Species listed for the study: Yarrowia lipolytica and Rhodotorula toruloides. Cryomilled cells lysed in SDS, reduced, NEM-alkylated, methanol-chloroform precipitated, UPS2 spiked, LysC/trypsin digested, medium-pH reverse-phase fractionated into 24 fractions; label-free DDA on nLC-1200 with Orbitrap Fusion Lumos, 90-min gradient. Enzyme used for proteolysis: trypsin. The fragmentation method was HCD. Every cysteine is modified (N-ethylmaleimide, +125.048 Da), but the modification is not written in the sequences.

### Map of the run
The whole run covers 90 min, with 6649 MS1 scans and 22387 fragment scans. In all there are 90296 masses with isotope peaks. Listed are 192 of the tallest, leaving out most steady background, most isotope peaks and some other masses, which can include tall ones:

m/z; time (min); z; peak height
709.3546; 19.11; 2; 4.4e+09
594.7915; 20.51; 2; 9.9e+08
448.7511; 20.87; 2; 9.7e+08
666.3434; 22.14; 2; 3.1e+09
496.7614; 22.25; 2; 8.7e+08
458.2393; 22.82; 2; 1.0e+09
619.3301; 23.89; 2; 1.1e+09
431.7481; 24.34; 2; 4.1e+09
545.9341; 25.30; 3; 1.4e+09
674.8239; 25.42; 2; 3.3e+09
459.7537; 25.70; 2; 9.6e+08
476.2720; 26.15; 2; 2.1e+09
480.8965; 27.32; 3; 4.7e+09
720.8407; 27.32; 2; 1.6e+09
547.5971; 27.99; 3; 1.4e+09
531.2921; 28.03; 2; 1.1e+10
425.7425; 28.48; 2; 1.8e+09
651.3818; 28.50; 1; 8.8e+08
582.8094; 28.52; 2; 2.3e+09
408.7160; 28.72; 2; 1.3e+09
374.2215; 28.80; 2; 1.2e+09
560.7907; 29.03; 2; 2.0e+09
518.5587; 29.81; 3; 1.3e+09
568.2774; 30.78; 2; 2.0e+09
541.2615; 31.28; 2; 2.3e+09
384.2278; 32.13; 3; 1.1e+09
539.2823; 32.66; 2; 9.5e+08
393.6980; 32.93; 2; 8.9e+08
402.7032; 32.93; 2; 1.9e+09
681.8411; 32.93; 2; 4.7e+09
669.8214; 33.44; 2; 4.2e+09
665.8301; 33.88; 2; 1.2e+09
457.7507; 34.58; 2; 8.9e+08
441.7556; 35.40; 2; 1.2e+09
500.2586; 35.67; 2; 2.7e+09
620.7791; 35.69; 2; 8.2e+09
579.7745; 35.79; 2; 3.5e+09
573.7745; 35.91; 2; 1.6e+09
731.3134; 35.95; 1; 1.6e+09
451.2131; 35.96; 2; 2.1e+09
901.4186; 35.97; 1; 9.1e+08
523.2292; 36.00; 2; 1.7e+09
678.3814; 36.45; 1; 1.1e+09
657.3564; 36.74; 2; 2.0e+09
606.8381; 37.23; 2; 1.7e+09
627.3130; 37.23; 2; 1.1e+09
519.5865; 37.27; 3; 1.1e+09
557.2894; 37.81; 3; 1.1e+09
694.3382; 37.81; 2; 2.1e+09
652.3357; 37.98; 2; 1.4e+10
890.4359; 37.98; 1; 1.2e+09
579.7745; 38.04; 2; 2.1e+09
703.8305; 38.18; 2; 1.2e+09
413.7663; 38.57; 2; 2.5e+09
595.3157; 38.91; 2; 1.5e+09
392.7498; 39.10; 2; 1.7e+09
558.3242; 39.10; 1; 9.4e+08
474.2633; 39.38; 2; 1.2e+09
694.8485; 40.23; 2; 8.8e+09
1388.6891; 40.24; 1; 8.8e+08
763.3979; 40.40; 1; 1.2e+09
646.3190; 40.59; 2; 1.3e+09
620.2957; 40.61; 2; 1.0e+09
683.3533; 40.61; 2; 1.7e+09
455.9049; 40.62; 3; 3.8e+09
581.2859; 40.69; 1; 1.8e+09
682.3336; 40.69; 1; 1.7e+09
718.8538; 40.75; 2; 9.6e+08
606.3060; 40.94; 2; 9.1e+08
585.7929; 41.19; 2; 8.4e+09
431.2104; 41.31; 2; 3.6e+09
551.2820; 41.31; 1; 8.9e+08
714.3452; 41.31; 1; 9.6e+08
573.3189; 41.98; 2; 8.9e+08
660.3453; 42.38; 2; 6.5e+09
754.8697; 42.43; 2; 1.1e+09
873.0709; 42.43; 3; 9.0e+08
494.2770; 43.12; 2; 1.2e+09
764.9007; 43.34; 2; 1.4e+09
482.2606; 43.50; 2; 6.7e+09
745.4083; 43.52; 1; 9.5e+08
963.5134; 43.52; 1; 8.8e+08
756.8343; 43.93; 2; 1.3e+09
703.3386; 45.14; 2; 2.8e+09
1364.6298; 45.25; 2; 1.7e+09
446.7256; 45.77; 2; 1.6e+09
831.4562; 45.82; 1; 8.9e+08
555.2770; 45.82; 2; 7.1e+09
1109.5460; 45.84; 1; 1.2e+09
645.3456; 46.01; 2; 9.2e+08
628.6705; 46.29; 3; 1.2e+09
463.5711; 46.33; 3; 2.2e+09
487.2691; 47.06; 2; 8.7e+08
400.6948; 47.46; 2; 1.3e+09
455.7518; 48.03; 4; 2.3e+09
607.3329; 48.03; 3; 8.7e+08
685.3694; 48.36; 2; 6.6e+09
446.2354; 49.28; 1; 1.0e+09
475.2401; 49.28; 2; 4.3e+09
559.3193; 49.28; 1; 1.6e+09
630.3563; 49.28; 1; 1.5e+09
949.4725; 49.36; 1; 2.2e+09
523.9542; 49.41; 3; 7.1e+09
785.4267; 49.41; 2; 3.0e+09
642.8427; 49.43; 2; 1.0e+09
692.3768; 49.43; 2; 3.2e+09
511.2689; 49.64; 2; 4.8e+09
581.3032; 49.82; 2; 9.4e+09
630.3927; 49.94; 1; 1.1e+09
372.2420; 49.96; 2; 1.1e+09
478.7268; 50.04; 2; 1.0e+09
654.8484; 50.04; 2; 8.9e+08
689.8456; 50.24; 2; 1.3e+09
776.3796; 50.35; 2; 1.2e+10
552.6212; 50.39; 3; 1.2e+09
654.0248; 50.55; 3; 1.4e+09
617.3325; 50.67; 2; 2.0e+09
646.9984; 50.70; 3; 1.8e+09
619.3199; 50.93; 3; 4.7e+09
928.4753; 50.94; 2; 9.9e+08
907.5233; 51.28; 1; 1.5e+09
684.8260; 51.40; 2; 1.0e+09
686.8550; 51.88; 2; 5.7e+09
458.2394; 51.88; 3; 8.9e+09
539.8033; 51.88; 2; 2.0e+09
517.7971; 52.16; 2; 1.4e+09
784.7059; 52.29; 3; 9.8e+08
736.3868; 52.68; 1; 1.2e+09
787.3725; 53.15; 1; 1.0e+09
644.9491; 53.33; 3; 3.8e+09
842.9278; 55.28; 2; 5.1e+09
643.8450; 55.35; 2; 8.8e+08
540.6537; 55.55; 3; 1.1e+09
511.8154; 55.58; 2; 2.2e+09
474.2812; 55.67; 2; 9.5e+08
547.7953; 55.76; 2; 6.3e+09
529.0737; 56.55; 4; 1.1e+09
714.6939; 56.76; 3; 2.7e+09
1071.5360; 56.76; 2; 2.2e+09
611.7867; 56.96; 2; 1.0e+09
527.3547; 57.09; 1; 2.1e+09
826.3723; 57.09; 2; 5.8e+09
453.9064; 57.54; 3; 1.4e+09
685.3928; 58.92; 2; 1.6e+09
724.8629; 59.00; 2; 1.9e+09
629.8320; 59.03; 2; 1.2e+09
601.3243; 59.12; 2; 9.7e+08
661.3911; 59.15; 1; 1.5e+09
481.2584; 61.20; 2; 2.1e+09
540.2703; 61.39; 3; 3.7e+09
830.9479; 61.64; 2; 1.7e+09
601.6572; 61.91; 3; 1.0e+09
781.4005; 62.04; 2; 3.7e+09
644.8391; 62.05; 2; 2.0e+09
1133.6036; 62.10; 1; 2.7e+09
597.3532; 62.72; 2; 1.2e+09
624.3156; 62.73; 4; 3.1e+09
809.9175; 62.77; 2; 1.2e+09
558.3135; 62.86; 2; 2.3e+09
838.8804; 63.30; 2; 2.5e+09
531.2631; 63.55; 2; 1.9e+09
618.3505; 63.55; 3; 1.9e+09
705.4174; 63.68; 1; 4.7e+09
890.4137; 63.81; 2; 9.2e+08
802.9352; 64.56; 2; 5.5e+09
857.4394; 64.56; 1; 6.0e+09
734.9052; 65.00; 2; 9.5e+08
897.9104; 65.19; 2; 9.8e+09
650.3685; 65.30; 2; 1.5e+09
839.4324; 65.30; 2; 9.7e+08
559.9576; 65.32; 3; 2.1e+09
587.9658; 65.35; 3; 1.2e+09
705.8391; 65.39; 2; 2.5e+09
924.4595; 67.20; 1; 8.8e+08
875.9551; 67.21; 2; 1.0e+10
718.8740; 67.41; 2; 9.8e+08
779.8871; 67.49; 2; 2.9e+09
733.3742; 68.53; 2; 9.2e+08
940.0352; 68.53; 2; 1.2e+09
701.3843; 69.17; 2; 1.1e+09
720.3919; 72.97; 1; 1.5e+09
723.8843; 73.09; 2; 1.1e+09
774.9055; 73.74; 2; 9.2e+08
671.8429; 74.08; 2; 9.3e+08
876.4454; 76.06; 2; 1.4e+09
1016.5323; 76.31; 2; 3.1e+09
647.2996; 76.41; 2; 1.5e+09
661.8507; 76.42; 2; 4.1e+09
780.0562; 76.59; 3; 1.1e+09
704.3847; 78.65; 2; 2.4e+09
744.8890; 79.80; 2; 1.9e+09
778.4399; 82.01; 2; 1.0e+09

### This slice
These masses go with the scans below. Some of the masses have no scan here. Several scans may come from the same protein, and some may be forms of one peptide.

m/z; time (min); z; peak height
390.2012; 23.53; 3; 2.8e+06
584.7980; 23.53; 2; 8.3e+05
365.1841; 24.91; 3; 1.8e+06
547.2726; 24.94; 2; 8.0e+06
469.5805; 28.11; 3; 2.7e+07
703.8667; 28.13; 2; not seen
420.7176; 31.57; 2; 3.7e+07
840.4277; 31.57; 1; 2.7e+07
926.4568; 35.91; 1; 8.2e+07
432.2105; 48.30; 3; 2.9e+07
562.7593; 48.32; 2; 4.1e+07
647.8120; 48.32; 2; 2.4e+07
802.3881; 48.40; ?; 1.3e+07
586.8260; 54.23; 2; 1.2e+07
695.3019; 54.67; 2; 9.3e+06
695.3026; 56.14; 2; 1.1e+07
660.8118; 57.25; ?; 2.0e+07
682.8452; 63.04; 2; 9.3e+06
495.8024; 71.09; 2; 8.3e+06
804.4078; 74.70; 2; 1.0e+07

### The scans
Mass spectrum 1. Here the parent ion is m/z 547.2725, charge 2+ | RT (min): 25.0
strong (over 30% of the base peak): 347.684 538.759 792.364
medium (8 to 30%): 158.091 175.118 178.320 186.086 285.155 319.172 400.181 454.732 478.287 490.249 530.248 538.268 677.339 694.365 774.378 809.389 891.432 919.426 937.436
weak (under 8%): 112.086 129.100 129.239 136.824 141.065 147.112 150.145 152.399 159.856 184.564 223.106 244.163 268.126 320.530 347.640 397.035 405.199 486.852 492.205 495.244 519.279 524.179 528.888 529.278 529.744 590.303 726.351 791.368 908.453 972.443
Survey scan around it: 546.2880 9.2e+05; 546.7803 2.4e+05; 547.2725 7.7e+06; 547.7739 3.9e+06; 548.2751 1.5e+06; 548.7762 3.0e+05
Hits:
#1 NAVDSEFRR: 99%
Source protein: BY PROTMAP: gi|472587970|gb|EMS25466.1| a-pheromone processing metallopeptidase ste23 [Rhodosporidium toruloides NP11] gi|647401526|emb|CDR47827.1| RHTO0S15e02498g1_1 [Rhodosporidium toruloides] (FGENESH: predicted gene_7.431, A0A0K3CI54)
Peak identities: 112.086 -> imm(R-NH3) | 158.091 -> a2 | 175.118 -> y1 | 186.086 -> b2 | 268.126 -> b3-NH3 | 285.155 -> b3 | 347.684 -> y5++ | 400.181 -> b4 | 405.199 -> y6++ | 454.732 -> y7++ | 478.287 -> y3 | 490.249 -> y8++ | 538.268 -> parent-H2O++ | 538.759 -> parent-NH3++ | 590.303 -> y4-NH3 | 677.339 -> y5-NH3 | 694.365 -> y5 | 791.368 -> y6-H2O | 792.364 -> y6-NH3 | 809.389 -> y6 | 891.432 -> y7-NH3 | 908.453 -> y7 | 919.426 -> b8

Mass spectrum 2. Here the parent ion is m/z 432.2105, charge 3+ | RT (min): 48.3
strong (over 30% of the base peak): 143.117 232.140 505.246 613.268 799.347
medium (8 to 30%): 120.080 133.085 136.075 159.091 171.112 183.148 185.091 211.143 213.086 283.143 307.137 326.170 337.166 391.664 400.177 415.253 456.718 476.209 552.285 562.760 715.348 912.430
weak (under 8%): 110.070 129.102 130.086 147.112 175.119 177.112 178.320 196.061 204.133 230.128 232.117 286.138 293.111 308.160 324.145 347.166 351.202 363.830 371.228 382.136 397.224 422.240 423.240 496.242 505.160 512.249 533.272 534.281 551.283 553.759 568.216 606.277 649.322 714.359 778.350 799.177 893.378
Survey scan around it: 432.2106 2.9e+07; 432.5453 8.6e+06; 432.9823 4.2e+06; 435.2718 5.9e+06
Hits:
#1 GIDPLWHEDGR: 99%
Source protein: Amine oxidase (AAT19DRAFT_13959, A0A2T0AA97)
Peak identities: 110.070 -> imm(H) | 143.117 -> a2 | 159.091 -> imm(W) | 171.112 -> b2 | 175.119 -> y1 | 183.148 -> int. PL-CO | 185.091 -> int. DP-CO | 211.143 -> int. PL | 213.086 -> int. DP | 232.140 -> y2 | 286.138 -> b3 | 307.137 -> y5++ | 324.145 -> int. WH | 326.170 -> int. IDP | 337.166 -> y8+++ | 347.166 -> y3 | 382.136 -> int. HED | 391.664 -> y6-NH3++ | 397.224 -> int. PLW | 400.177 -> y6++ | 456.718 -> y7++ | 476.209 -> y4 | 496.242 -> y8-H2O++ | 505.246 -> y8++ | 512.249 -> int. DPLW | 534.281 -> int. PLWH | 562.760 -> y9++ | 568.216 -> int. WHED | 613.268 -> y5 | 778.350 -> int. PLWHED | 799.347 -> y6 | 912.430 -> y7

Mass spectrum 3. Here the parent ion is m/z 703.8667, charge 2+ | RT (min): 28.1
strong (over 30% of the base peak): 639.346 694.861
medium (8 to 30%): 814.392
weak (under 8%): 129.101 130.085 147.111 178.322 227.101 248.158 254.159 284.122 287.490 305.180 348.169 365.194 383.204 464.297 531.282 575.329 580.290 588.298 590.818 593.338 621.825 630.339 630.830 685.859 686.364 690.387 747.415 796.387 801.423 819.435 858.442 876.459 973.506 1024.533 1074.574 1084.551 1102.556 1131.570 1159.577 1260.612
Hits:
#1 EPRPLPEGPEGTK: 99%
Source protein: BY PROTMAP: gi|472587970|gb|EMS25466.1| a-pheromone processing metallopeptidase ste23 [Rhodosporidium toruloides NP11] gi|647401526|emb|CDR47827.1| RHTO0S15e02498g1_1 [Rhodosporidium toruloides] (FGENESH: predicted gene_7.431, A0A0K3CI54)
Peak identities: 129.101 -> y1-H2O | 130.085 -> y1-NH3 | 147.111 -> y1 | 227.101 -> b2 | 248.158 -> y2 | 254.159 -> int. PR | 284.122 -> int. PEG | 305.180 -> y3 | 365.194 -> b3-H2O | 383.204 -> b3 | 464.297 -> int. PRPL | 531.282 -> y5 | 575.329 -> b5-H2O | 580.290 -> b11++ | 588.298 -> y6 | 590.818 -> y11++ | 593.338 -> b5 | 630.339 -> y12-H2O++ | 630.830 -> y12-NH3++ | 639.346 -> y12++ | 690.387 -> b6 | 694.861 -> parent-H2O++ | 796.387 -> y8-H2O | 801.423 -> b7-H2O | 814.392 -> y8 | 819.435 -> b7 | 858.442 -> b8-H2O | 876.459 -> b8 | 973.506 -> b9 | 1024.533 -> y10 | 1084.551 -> b10-H2O | 1102.556 -> b10 | 1131.570 -> a11 | 1159.577 -> b11 | 1260.612 -> b12

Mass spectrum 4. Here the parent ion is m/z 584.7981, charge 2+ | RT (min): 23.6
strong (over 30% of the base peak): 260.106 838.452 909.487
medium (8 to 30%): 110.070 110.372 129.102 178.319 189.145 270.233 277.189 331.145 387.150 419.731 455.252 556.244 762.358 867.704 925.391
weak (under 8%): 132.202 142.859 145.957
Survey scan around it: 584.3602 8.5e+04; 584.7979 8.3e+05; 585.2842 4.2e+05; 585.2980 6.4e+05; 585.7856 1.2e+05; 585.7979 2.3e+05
Hits:
#1 MQAPSAHGTLR: 60%
Source protein: BY PROTMAP: gi|647395141|emb|CDR36343.1| RHTO0S02e00694g1_1 [Rhodosporidium toruloides] (FGENESH: predicted gene_17.185, A0A0K3CVW1), if the peptide is right
Peak identities: 110.070 -> imm(H) | 260.106 -> b2 | 331.145 -> b3 | 419.731 -> y8++ | 455.252 -> y9++ | 838.452 -> y8 | 909.487 -> y9

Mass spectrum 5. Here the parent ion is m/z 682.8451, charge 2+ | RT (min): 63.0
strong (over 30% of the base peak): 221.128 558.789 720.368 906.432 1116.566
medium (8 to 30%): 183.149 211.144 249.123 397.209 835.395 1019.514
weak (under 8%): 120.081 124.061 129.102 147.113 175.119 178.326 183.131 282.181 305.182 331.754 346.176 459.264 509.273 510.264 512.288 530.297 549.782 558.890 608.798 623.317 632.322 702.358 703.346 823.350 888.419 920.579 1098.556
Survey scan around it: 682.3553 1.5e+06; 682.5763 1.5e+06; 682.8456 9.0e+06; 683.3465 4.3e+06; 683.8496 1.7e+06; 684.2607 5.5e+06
Hits:
#1 TFPLADPNGFGTK: 99%
Source protein: BY PROTMAP: gi|647395141|emb|CDR36343.1| RHTO0S02e00694g1_1 [Rhodosporidium toruloides] (FGENESH: predicted gene_17.185, A0A0K3CVW1)
Peak identities: 120.081 -> imm(F) | 129.102 -> y1-H2O | 147.113 -> y1 | 183.149 -> int. PL-CO | 211.144 -> int. PL | 221.128 -> a2 | 249.123 -> b2 | 282.181 -> int. PLA | 305.182 -> y3 | 346.176 -> b3 | 397.209 -> int. PLAD | 459.264 -> b4 | 509.273 -> y5 | 510.264 -> y10++ | 512.288 -> b5-H2O | 530.297 -> b5 | 549.782 -> y11-H2O++ | 558.789 -> y11++ | 623.317 -> y6 | 632.322 -> y12++ | 702.358 -> y7-H2O | 703.346 -> y7-NH3 | 720.368 -> y7 | 835.395 -> y8 | 888.419 -> y9-H2O | 906.432 -> y9 | 1019.514 -> y10 | 1098.556 -> y11-H2O | 1116.566 -> y11

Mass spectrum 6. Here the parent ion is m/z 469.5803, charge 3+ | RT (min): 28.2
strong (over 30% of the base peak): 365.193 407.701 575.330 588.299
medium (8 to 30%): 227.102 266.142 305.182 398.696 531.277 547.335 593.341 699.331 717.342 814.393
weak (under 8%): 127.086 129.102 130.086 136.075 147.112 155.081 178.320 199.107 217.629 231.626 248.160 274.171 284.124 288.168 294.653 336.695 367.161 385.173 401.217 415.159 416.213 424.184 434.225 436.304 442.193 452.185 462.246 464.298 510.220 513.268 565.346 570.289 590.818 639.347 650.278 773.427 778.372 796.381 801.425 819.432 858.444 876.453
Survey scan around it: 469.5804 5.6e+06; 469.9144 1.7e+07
Same neutral mass as scan 3, in a different charge state and at about the same time. Recurring here: scan 3's y1, y2, y3, y5, y6, y8, y11++ and y12++.
Hits:
#1 EPRPLPEGPEGTK: 99%
Source protein: BY PROTMAP: gi|472587970|gb|EMS25466.1| a-pheromone processing metallopeptidase ste23 [Rhodosporidium toruloides NP11] gi|647401526|emb|CDR47827.1| RHTO0S15e02498g1_1 [Rhodosporidium toruloides] (FGENESH: predicted gene_7.431, A0A0K3CI54)
Peak identities: 127.086 -> int. GP-CO | 129.102 -> y1-H2O | 130.086 -> y1-NH3 | 147.112 -> y1 | 155.081 -> int. GP | 199.107 -> a2 | 227.102 -> b2 | 231.626 -> b4-H2O++ | 248.160 -> y2 | 266.142 -> y5++ | 284.124 -> int. PEG | 288.168 -> b5-H2O++ | 294.653 -> y6++ | 305.182 -> y3 | 336.695 -> b6-H2O++ | 365.193 -> b3-H2O | 385.173 -> int. PEGT | 398.696 -> y8-H2O++ | 401.217 -> b7-H2O++ | 407.701 -> y8++ | 416.213 -> y4-H2O | 434.225 -> y4 | 462.246 -> b4-H2O | 464.298 -> int. PRPL | 510.220 -> int. PEGPE | 513.268 -> y5-H2O | 531.277 -> y5 | 565.346 -> a5 | 570.289 -> y6-H2O | 575.330 -> b5-H2O | 588.299 -> y6 | 590.818 -> y11++ | 593.341 -> b5 | 639.347 -> y12++ | 699.331 -> y7-H2O | 717.342 -> y7 | 796.381 -> y8-H2O | 801.425 -> b7-H2O | 814.393 -> y8 | 819.432 -> b7 | 858.444 -> b8-H2O | 876.453 -> b8

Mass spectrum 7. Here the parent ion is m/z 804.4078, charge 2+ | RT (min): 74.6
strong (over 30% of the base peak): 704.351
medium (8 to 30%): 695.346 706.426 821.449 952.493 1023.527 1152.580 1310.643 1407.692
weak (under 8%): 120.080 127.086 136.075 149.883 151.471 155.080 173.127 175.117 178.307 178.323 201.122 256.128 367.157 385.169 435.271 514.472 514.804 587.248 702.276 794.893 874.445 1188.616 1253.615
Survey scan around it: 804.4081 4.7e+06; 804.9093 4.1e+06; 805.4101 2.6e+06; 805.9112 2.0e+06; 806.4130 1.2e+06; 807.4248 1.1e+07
Hits:
#1 SLPGTEAMDGTIFIR: 99%
Source protein: Uncharacterized protein (AAT19DRAFT_16250, A0A2T0A656)
Peak identities: 120.080 -> imm(F) | 127.086 -> int. PG-CO | 155.080 -> int. PG | 173.127 -> a2 | 175.117 -> y1 | 201.122 -> b2 | 256.128 -> int. PGT | 385.169 -> int. PGTE | 435.271 -> y3 | 587.248 -> int. PGTEAM | 695.346 -> y13-H2O++ | 704.351 -> y13++ | 706.426 -> y6 | 821.449 -> y7 | 952.493 -> y8 | 1023.527 -> y9 | 1152.580 -> y10 | 1253.615 -> y11 | 1310.643 -> y12 | 1407.692 -> y13

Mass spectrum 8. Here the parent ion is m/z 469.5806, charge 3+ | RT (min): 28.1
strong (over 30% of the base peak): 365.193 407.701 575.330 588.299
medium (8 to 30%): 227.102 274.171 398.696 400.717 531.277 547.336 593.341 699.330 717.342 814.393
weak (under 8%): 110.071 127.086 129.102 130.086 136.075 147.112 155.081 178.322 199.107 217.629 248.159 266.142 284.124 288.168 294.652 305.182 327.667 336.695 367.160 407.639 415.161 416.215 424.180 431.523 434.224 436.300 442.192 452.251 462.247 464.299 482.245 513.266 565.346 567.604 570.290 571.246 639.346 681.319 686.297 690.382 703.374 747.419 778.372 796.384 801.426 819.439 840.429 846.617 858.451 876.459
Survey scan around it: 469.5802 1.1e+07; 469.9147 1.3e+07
The same precursor as scan 6 and at about the same time. Shared peaks include that scan's y5, y5++, y6, y6++, y7, y8, y8++ and y12++.
Hits:
#1 EPRPLPEGPEGTK: 99%
Source protein: BY PROTMAP: gi|472587970|gb|EMS25466.1| a-pheromone processing metallopeptidase ste23 [Rhodosporidium toruloides NP11] gi|647401526|emb|CDR47827.1| RHTO0S15e02498g1_1 [Rhodosporidium toruloides] (FGENESH: predicted gene_7.431, A0A0K3CI54)
Peak identities: 127.086 -> int. GP-CO | 129.102 -> y1-H2O | 130.086 -> y1-NH3 | 147.112 -> y1 | 155.081 -> int. GP | 199.107 -> a2 | 227.102 -> b2 | 248.159 -> y2 | 266.142 -> y5++ | 284.124 -> int. PEG | 288.168 -> b5-H2O++ | 294.652 -> y6++ | 305.182 -> y3 | 336.695 -> b6-H2O++ | 365.193 -> b3-H2O | 398.696 -> y8-H2O++ | 407.701 -> y8++ | 416.215 -> y4-H2O | 434.224 -> y4 | 462.247 -> b4-H2O | 464.299 -> int. PRPL | 513.266 -> y5-H2O | 531.277 -> y5 | 565.346 -> a5 | 570.290 -> y6-H2O | 575.330 -> b5-H2O | 588.299 -> y6 | 593.341 -> b5 | 639.346 -> y12++ | 699.330 -> y7-H2O | 717.342 -> y7 | 796.384 -> y8-H2O | 801.426 -> b7-H2O | 814.393 -> y8 | 819.439 -> b7 | 858.451 -> b8-H2O | 876.459 -> b8

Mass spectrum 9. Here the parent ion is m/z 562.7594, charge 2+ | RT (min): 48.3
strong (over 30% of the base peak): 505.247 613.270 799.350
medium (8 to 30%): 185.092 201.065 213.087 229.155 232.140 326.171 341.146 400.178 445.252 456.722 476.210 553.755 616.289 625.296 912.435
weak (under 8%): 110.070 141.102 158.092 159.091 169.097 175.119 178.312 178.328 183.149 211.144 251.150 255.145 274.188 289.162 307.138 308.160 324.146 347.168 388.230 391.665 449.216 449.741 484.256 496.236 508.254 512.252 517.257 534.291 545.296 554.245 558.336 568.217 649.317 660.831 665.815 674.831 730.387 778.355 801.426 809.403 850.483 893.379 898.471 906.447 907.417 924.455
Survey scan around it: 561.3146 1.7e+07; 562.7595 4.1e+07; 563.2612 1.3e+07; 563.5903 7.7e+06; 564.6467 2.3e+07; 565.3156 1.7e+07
Against scan 2, this peptide measures about 170.11 Da lighter. The two peak together, so the shorter may have broken off the longer in the ion source. Shared peaks include scan 2's y4, y5, y5++, y6, y6++, y7, y7++ and y8++.
Hits:
#1 DPLWHEDGR: 99%
Source protein: Amine oxidase (AAT19DRAFT_13959, A0A2T0AA97)
Peak identities: 110.070 -> imm(H) | 158.092 -> y1-NH3 | 159.091 -> imm(W) | 175.119 -> y1 | 183.149 -> int. PL-CO | 185.092 -> a2 | 211.144 -> int. PL | 213.087 -> b2 | 232.140 -> y2 | 307.138 -> y5++ | 308.160 -> b3-H2O | 324.146 -> int. WH | 326.171 -> b3 | 347.168 -> y3 | 391.665 -> y6-NH3++ | 400.178 -> y6++ | 456.722 -> y7++ | 476.210 -> y4 | 484.256 -> a4 | 505.247 -> y8++ | 512.252 -> b4 | 553.755 -> parent-H2O++ | 554.245 -> parent-NH3++ | 568.217 -> int. WHED | 613.270 -> y5 | 649.317 -> b5 | 778.355 -> b6 | 799.350 -> y6 | 893.379 -> b7 | 912.435 -> y7

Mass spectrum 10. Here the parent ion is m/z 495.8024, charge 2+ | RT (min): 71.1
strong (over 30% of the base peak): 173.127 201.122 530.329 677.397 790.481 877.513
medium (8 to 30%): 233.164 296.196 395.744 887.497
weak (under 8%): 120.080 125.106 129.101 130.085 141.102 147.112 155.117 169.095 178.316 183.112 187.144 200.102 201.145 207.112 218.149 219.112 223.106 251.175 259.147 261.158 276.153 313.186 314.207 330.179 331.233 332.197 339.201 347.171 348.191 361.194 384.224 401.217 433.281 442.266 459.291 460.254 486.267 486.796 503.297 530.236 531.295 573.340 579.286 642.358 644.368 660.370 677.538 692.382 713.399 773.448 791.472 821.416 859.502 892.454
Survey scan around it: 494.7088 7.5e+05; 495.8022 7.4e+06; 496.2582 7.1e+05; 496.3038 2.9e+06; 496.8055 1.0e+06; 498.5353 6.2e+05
Hits:
#1 LSLFAQLAK: 99%
Source protein: BY PROTMAP: gi|472587970|gb|EMS25466.1| a-pheromone processing metallopeptidase ste23 [Rhodosporidium toruloides NP11] gi|647401526|emb|CDR47827.1| RHTO0S15e02498g1_1 [Rhodosporidium toruloides] (FGENESH: predicted gene_7.431, A0A0K3CI54)
Peak identities: 120.080 -> imm(F) | 129.101 -> y1-H2O | 130.085 -> y1-NH3 | 147.112 -> y1 | 173.127 -> a2 | 183.112 -> b2-H2O | 200.102 -> int. AQ | 201.122 -> b2 | 218.149 -> y2 | 219.112 -> int. FA | 233.164 -> int. LF-CO | 261.158 -> int. LF | 296.196 -> b3-H2O | 313.186 -> int. AQL | 314.207 -> b3 | 330.179 -> int. SLF-H2O | 331.233 -> y3 | 332.197 -> int. LFA | 339.201 -> y6++ | 347.171 -> int. FAQ | 348.191 -> int. SLF | 384.224 -> int. AQLA | 395.744 -> y7++ | 442.266 -> y4-NH3 | 459.291 -> y4 | 460.254 -> int. LFAQ | 486.796 -> parent-H2O++ | 530.329 -> y5 | 642.358 -> b6-H2O | 660.370 -> b6 | 677.397 -> y6 | 773.448 -> b7 | 790.481 -> y7 | 859.502 -> y8-H2O | 877.513 -> y8

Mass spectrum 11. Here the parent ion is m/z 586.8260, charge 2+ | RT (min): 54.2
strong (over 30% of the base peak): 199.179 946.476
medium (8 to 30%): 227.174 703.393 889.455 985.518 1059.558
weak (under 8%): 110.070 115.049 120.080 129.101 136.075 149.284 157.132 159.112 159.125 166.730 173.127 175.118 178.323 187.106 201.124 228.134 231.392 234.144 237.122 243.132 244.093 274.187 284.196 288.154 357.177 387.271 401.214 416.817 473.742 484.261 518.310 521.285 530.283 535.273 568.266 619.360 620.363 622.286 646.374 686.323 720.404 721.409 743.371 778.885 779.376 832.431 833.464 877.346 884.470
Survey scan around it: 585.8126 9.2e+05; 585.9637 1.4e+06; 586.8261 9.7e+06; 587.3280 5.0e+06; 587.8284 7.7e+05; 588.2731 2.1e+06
Hits:
#1 LLGGEGQMLVR: 99%
Source protein: Uncharacterized protein (AAT19DRAFT_16250, A0A2T0A656)
Peak identities: 115.049 -> int. GG | 175.118 -> y1 | 199.179 -> a2 | 227.174 -> b2 | 228.134 -> int. LGG | 244.093 -> int. GGE | 274.187 -> y2 | 284.196 -> b3 | 357.177 -> int. LGGE | 387.271 -> y3 | 473.742 -> y9++ | 518.310 -> y4 | 521.285 -> y10-H2O++ | 530.283 -> y10++ | 646.374 -> y5 | 703.393 -> y6 | 832.431 -> y7 | 889.455 -> y8 | 946.476 -> y9 | 1059.558 -> y10

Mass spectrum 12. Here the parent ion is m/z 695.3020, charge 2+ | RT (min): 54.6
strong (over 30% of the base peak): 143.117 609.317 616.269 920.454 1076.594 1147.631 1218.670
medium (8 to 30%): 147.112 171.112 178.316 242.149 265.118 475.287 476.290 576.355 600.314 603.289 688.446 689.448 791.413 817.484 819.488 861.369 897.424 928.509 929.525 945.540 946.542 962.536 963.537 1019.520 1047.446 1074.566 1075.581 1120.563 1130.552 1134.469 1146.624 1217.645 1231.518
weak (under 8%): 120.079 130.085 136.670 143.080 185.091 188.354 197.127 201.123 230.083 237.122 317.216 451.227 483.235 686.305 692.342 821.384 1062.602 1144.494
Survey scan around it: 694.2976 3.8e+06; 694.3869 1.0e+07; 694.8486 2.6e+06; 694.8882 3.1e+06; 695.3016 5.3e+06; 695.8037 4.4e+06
Hits:
#1 GTPSWEECVEK: 99%
Source protein: Uncharacterized protein (AAT19DRAFT_16250, A0A2T0A656)
Peak identities: 130.085 -> y1-NH3 | 147.112 -> y1 | 603.289 -> y4 | 616.269 -> y9++ | 686.305 -> parent-H2O++ | 861.369 -> y6 | 1047.446 -> y7 | 1134.469 -> y8 | 1231.518 -> y9

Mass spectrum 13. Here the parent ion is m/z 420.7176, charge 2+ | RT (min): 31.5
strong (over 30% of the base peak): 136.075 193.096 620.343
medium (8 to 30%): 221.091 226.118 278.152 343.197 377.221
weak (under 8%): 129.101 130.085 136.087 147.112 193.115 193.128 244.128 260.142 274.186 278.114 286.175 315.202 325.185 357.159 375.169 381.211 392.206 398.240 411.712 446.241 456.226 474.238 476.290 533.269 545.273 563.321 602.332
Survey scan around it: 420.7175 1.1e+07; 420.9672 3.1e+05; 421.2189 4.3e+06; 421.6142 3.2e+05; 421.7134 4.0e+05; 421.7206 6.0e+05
Hits:
#1 GYGSVVMK: 99%
Source protein: RHTO0S04e04698g1_1 (RHTO0S_04e04698g, A0A061APB0)
Peak identities: 129.101 -> y1-H2O | 130.085 -> y1-NH3 | 136.075 -> imm(Y) | 147.112 -> y1 | 193.096 -> a2 | 221.091 -> b2 | 226.118 -> int. GSV-H2O | 244.128 -> int. GSV | 260.142 -> y2-H2O | 278.114 -> b3 | 278.152 -> y2 | 286.175 -> int. SVV | 343.197 -> int. GSVV | 377.221 -> y3 | 392.206 -> y7++ | 411.712 -> parent-H2O++ | 476.290 -> y4 | 545.273 -> b6-H2O | 563.321 -> y5 | 602.332 -> y6-H2O | 620.343 -> y6

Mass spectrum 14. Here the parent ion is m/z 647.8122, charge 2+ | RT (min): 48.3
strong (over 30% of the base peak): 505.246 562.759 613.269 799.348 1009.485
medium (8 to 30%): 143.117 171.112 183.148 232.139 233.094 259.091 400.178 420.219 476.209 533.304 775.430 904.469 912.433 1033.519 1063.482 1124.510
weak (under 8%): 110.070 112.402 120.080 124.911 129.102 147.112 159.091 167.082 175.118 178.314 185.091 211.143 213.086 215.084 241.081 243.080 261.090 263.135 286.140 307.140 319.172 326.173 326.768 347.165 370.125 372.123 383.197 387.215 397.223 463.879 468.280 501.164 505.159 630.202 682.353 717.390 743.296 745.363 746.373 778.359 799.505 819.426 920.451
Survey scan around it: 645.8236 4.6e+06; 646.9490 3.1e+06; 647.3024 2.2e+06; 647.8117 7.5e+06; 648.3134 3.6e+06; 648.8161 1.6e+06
The same neutral mass as scan 2, in a different charge state and at about the same time. Recurring here: scan 2's y4, y5, y5++, y6, y6++, y7, y8++ and y9++.
Hits:
#1 GIDPLWHEDGR: 99%
Source protein: Amine oxidase (AAT19DRAFT_13959, A0A2T0AA97)
Peak identities: 110.070 -> imm(H) | 143.117 -> a2 | 159.091 -> imm(W) | 171.112 -> b2 | 175.118 -> y1 | 183.148 -> int. PL-CO | 185.091 -> int. DP-CO | 211.143 -> int. PL | 213.086 -> int. DP | 232.139 -> y2 | 286.140 -> b3 | 307.140 -> y5++ | 326.173 -> int. IDP | 347.165 -> y3 | 383.197 -> b4 | 397.223 -> int. PLW | 400.178 -> y6++ | 476.209 -> y4 | 505.246 -> y8++ | 562.759 -> y9++ | 613.269 -> y5 | 682.353 -> b6 | 799.348 -> y6 | 912.433 -> y7 | 1009.485 -> y8 | 1063.482 -> b9 | 1124.510 -> y9

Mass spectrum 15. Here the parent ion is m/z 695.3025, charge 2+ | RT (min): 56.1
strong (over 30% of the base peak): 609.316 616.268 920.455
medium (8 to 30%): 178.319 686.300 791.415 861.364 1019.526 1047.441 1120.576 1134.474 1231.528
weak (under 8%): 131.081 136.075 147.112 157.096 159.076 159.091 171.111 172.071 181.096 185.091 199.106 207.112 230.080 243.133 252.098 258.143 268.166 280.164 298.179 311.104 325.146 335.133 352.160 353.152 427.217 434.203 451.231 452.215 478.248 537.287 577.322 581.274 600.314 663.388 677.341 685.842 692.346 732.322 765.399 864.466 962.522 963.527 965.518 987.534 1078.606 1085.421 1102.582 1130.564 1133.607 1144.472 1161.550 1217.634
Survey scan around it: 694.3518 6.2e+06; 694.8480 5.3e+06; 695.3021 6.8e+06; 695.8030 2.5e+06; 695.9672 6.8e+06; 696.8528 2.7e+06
The same precursor as scan 12. Shared peaks include that scan's y1, y6, y7, y8, y9 and y9++.
Hits:
#1 GTPSWEECVEK: 99%
Source protein: Uncharacterized protein (AAT19DRAFT_16250, A0A2T0A656)
Peak identities: 131.081 -> a2 | 147.112 -> y1 | 159.076 -> b2 | 159.091 -> imm(W) | 258.143 -> y2-H2O | 325.146 -> b4-H2O | 616.268 -> y9++ | 686.300 -> parent-H2O++ | 732.322 -> y5 | 861.364 -> y6 | 1047.441 -> y7 | 1134.474 -> y8 | 1231.528 -> y9
Further peaks fit a co-eluting peptide: GNPTVEVDVTTEK, 2+, precursor 694.85. Ions: 172.071 -> b2 | 478.248 -> y4 | 577.322 -> y5 | 692.346 -> y6 | 791.415 -> y7 | 920.455 -> y8 | 1019.526 -> y9 | 1120.576 -> y10

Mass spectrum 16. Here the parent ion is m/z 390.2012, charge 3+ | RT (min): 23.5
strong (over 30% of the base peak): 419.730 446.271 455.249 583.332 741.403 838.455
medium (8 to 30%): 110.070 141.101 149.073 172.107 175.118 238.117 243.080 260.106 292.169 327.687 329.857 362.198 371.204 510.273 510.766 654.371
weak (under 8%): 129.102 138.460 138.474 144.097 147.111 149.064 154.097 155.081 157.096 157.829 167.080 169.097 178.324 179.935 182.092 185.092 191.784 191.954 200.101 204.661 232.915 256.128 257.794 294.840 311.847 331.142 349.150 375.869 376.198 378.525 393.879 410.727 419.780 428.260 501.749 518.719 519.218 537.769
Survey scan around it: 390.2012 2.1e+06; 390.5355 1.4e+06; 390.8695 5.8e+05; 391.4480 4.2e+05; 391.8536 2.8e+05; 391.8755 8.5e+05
Hits:
#1 MQAPSAHGTLR: 99%
Source protein: BY PROTMAP: gi|647395141|emb|CDR36343.1| RHTO0S02e00694g1_1 [Rhodosporidium toruloides] (FGENESH: predicted gene_17.185, A0A0K3CVW1)
Peak identities: 110.070 -> imm(H) | 141.101 -> int. AP-CO | 157.096 -> int. PS-CO | 167.080 -> int. PS-H2O | 169.097 -> int. AP | 172.107 -> int. QA-CO | 175.118 -> y1 | 185.092 -> int. PS | 200.101 -> int. QA | 238.117 -> int. APS-H2O | 243.080 -> b2-NH3 | 256.128 -> int. APS | 260.106 -> b2 | 292.169 -> y5++ | 327.687 -> y6++ | 331.142 -> b3 | 362.198 -> y7-H2O++ | 371.204 -> y7++ | 410.727 -> y8-H2O++ | 419.730 -> y8++ | 428.260 -> y4-H2O | 446.271 -> y4 | 455.249 -> y9++ | 510.273 -> y10-H2O++ | 510.766 -> y10-NH3++ | 583.332 -> y5 | 654.371 -> y6 | 741.403 -> y7 | 838.455 -> y8

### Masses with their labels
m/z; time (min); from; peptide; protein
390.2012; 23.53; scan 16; MQAPSAHGTLR; BY PROTMAP: gi|647395141|emb|CDR36343.1| RHTO0S02e00694g1_1 [Rhodosporidium toruloides] (A0A0K3CVW1)
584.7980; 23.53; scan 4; MQAPSAHGTLR (uncertain); BY PROTMAP: gi|647395141|emb|CDR36343.1| RHTO0S02e00694g1_1 [Rhodosporidium toruloides] (A0A0K3CVW1), if the peptide is right
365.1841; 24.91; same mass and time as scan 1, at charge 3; NAVDSEFRR; BY PROTMAP: gi|472587970|gb|EMS25466.1| a-pheromone processing metallopeptidase ste23 [Rhodosporidium toruloides NP11] gi|647401526|emb|CDR47827.1| RHTO0S15e02498g1_1 [Rhodosporidium toruloides] (A0A0K3CI54)
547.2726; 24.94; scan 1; NAVDSEFRR; BY PROTMAP: gi|472587970|gb|EMS25466.1| a-pheromone processing metallopeptidase ste23 [Rhodosporidium toruloides NP11] gi|647401526|emb|CDR47827.1| RHTO0S15e02498g1_1 [Rhodosporidium toruloides] (A0A0K3CI54)
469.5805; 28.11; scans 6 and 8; EPRPLPEGPEGTK; BY PROTMAP: gi|472587970|gb|EMS25466.1| a-pheromone processing metallopeptidase ste23 [Rhodosporidium toruloides NP11] gi|647401526|emb|CDR47827.1| RHTO0S15e02498g1_1 [Rhodosporidium toruloides] (A0A0K3CI54)
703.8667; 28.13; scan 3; EPRPLPEGPEGTK; BY PROTMAP: gi|472587970|gb|EMS25466.1| a-pheromone processing metallopeptidase ste23 [Rhodosporidium toruloides NP11] gi|647401526|emb|CDR47827.1| RHTO0S15e02498g1_1 [Rhodosporidium toruloides] (A0A0K3CI54)
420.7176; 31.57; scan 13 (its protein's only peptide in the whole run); GYGSVVMK; RHTO0S04e04698g1_1 (A0A061APB0) (rests on one peptide)
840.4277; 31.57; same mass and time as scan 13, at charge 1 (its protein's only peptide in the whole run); GYGSVVMK; RHTO0S04e04698g1_1 (A0A061APB0) (rests on one peptide)
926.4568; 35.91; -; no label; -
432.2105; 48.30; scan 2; GIDPLWHEDGR; Amine oxidase (A0A2T0AA97)
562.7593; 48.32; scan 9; DPLWHEDGR; Amine oxidase (A0A2T0AA97)
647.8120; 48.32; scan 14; GIDPLWHEDGR; Amine oxidase (A0A2T0AA97)
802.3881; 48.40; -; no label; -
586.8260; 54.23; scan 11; LLGGEGQMLVR; Uncharacterized protein (A0A2T0A656)
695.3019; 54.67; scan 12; GTPSWEECVEK; Uncharacterized protein (A0A2T0A656)
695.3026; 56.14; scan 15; GTPSWEECVEK; Uncharacterized protein (A0A2T0A656)
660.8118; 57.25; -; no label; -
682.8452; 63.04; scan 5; TFPLADPNGFGTK; BY PROTMAP: gi|647395141|emb|CDR36343.1| RHTO0S02e00694g1_1 [Rhodosporidium toruloides] (A0A0K3CVW1)
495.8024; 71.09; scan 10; LSLFAQLAK; BY PROTMAP: gi|472587970|gb|EMS25466.1| a-pheromone processing metallopeptidase ste23 [Rhodosporidium toruloides NP11] gi|647401526|emb|CDR47827.1| RHTO0S15e02498g1_1 [Rhodosporidium toruloides] (A0A0K3CI54)
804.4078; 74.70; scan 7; SLPGTEAMDGTIFIR; Uncharacterized protein (A0A2T0A656)

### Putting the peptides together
- Scans 1, 3, 6, 8 and 10: 3 peptides of BY PROTMAP: gi|472587970|gb|EMS25466.1| a-pheromone processing metallopeptidase ste23 [Rhodosporidium toruloides NP11] gi|647401526|emb|CDR47827.1| RHTO0S15e02498g1_1 [Rhodosporidium toruloides] (FGENESH: predicted gene_7.431, A0A0K3CI54). These scans cover residues 181-189, 809-817 and 1023-1035 of its 1070 residues.
- Scans 2, 9 and 14: 2 peptides of Amine oxidase (AAT19DRAFT_13959, A0A2T0AA97). These scans cover residues 215-225 of its 795 residues.
- Scans 5 and 16: 2 peptides of BY PROTMAP: gi|647395141|emb|CDR36343.1| RHTO0S02e00694g1_1 [Rhodosporidium toruloides] (FGENESH: predicted gene_17.185, A0A0K3CVW1). These scans cover residues 148-160 and 185-195 of its 340 residues. Scan 4 may belong here too.
- Scans 7, 11, 12 and 15: 3 peptides of Uncharacterized protein (AAT19DRAFT_16250, A0A2T0A656). These scans cover residues 211-221, 426-436 and 663-677 of its 851 residues.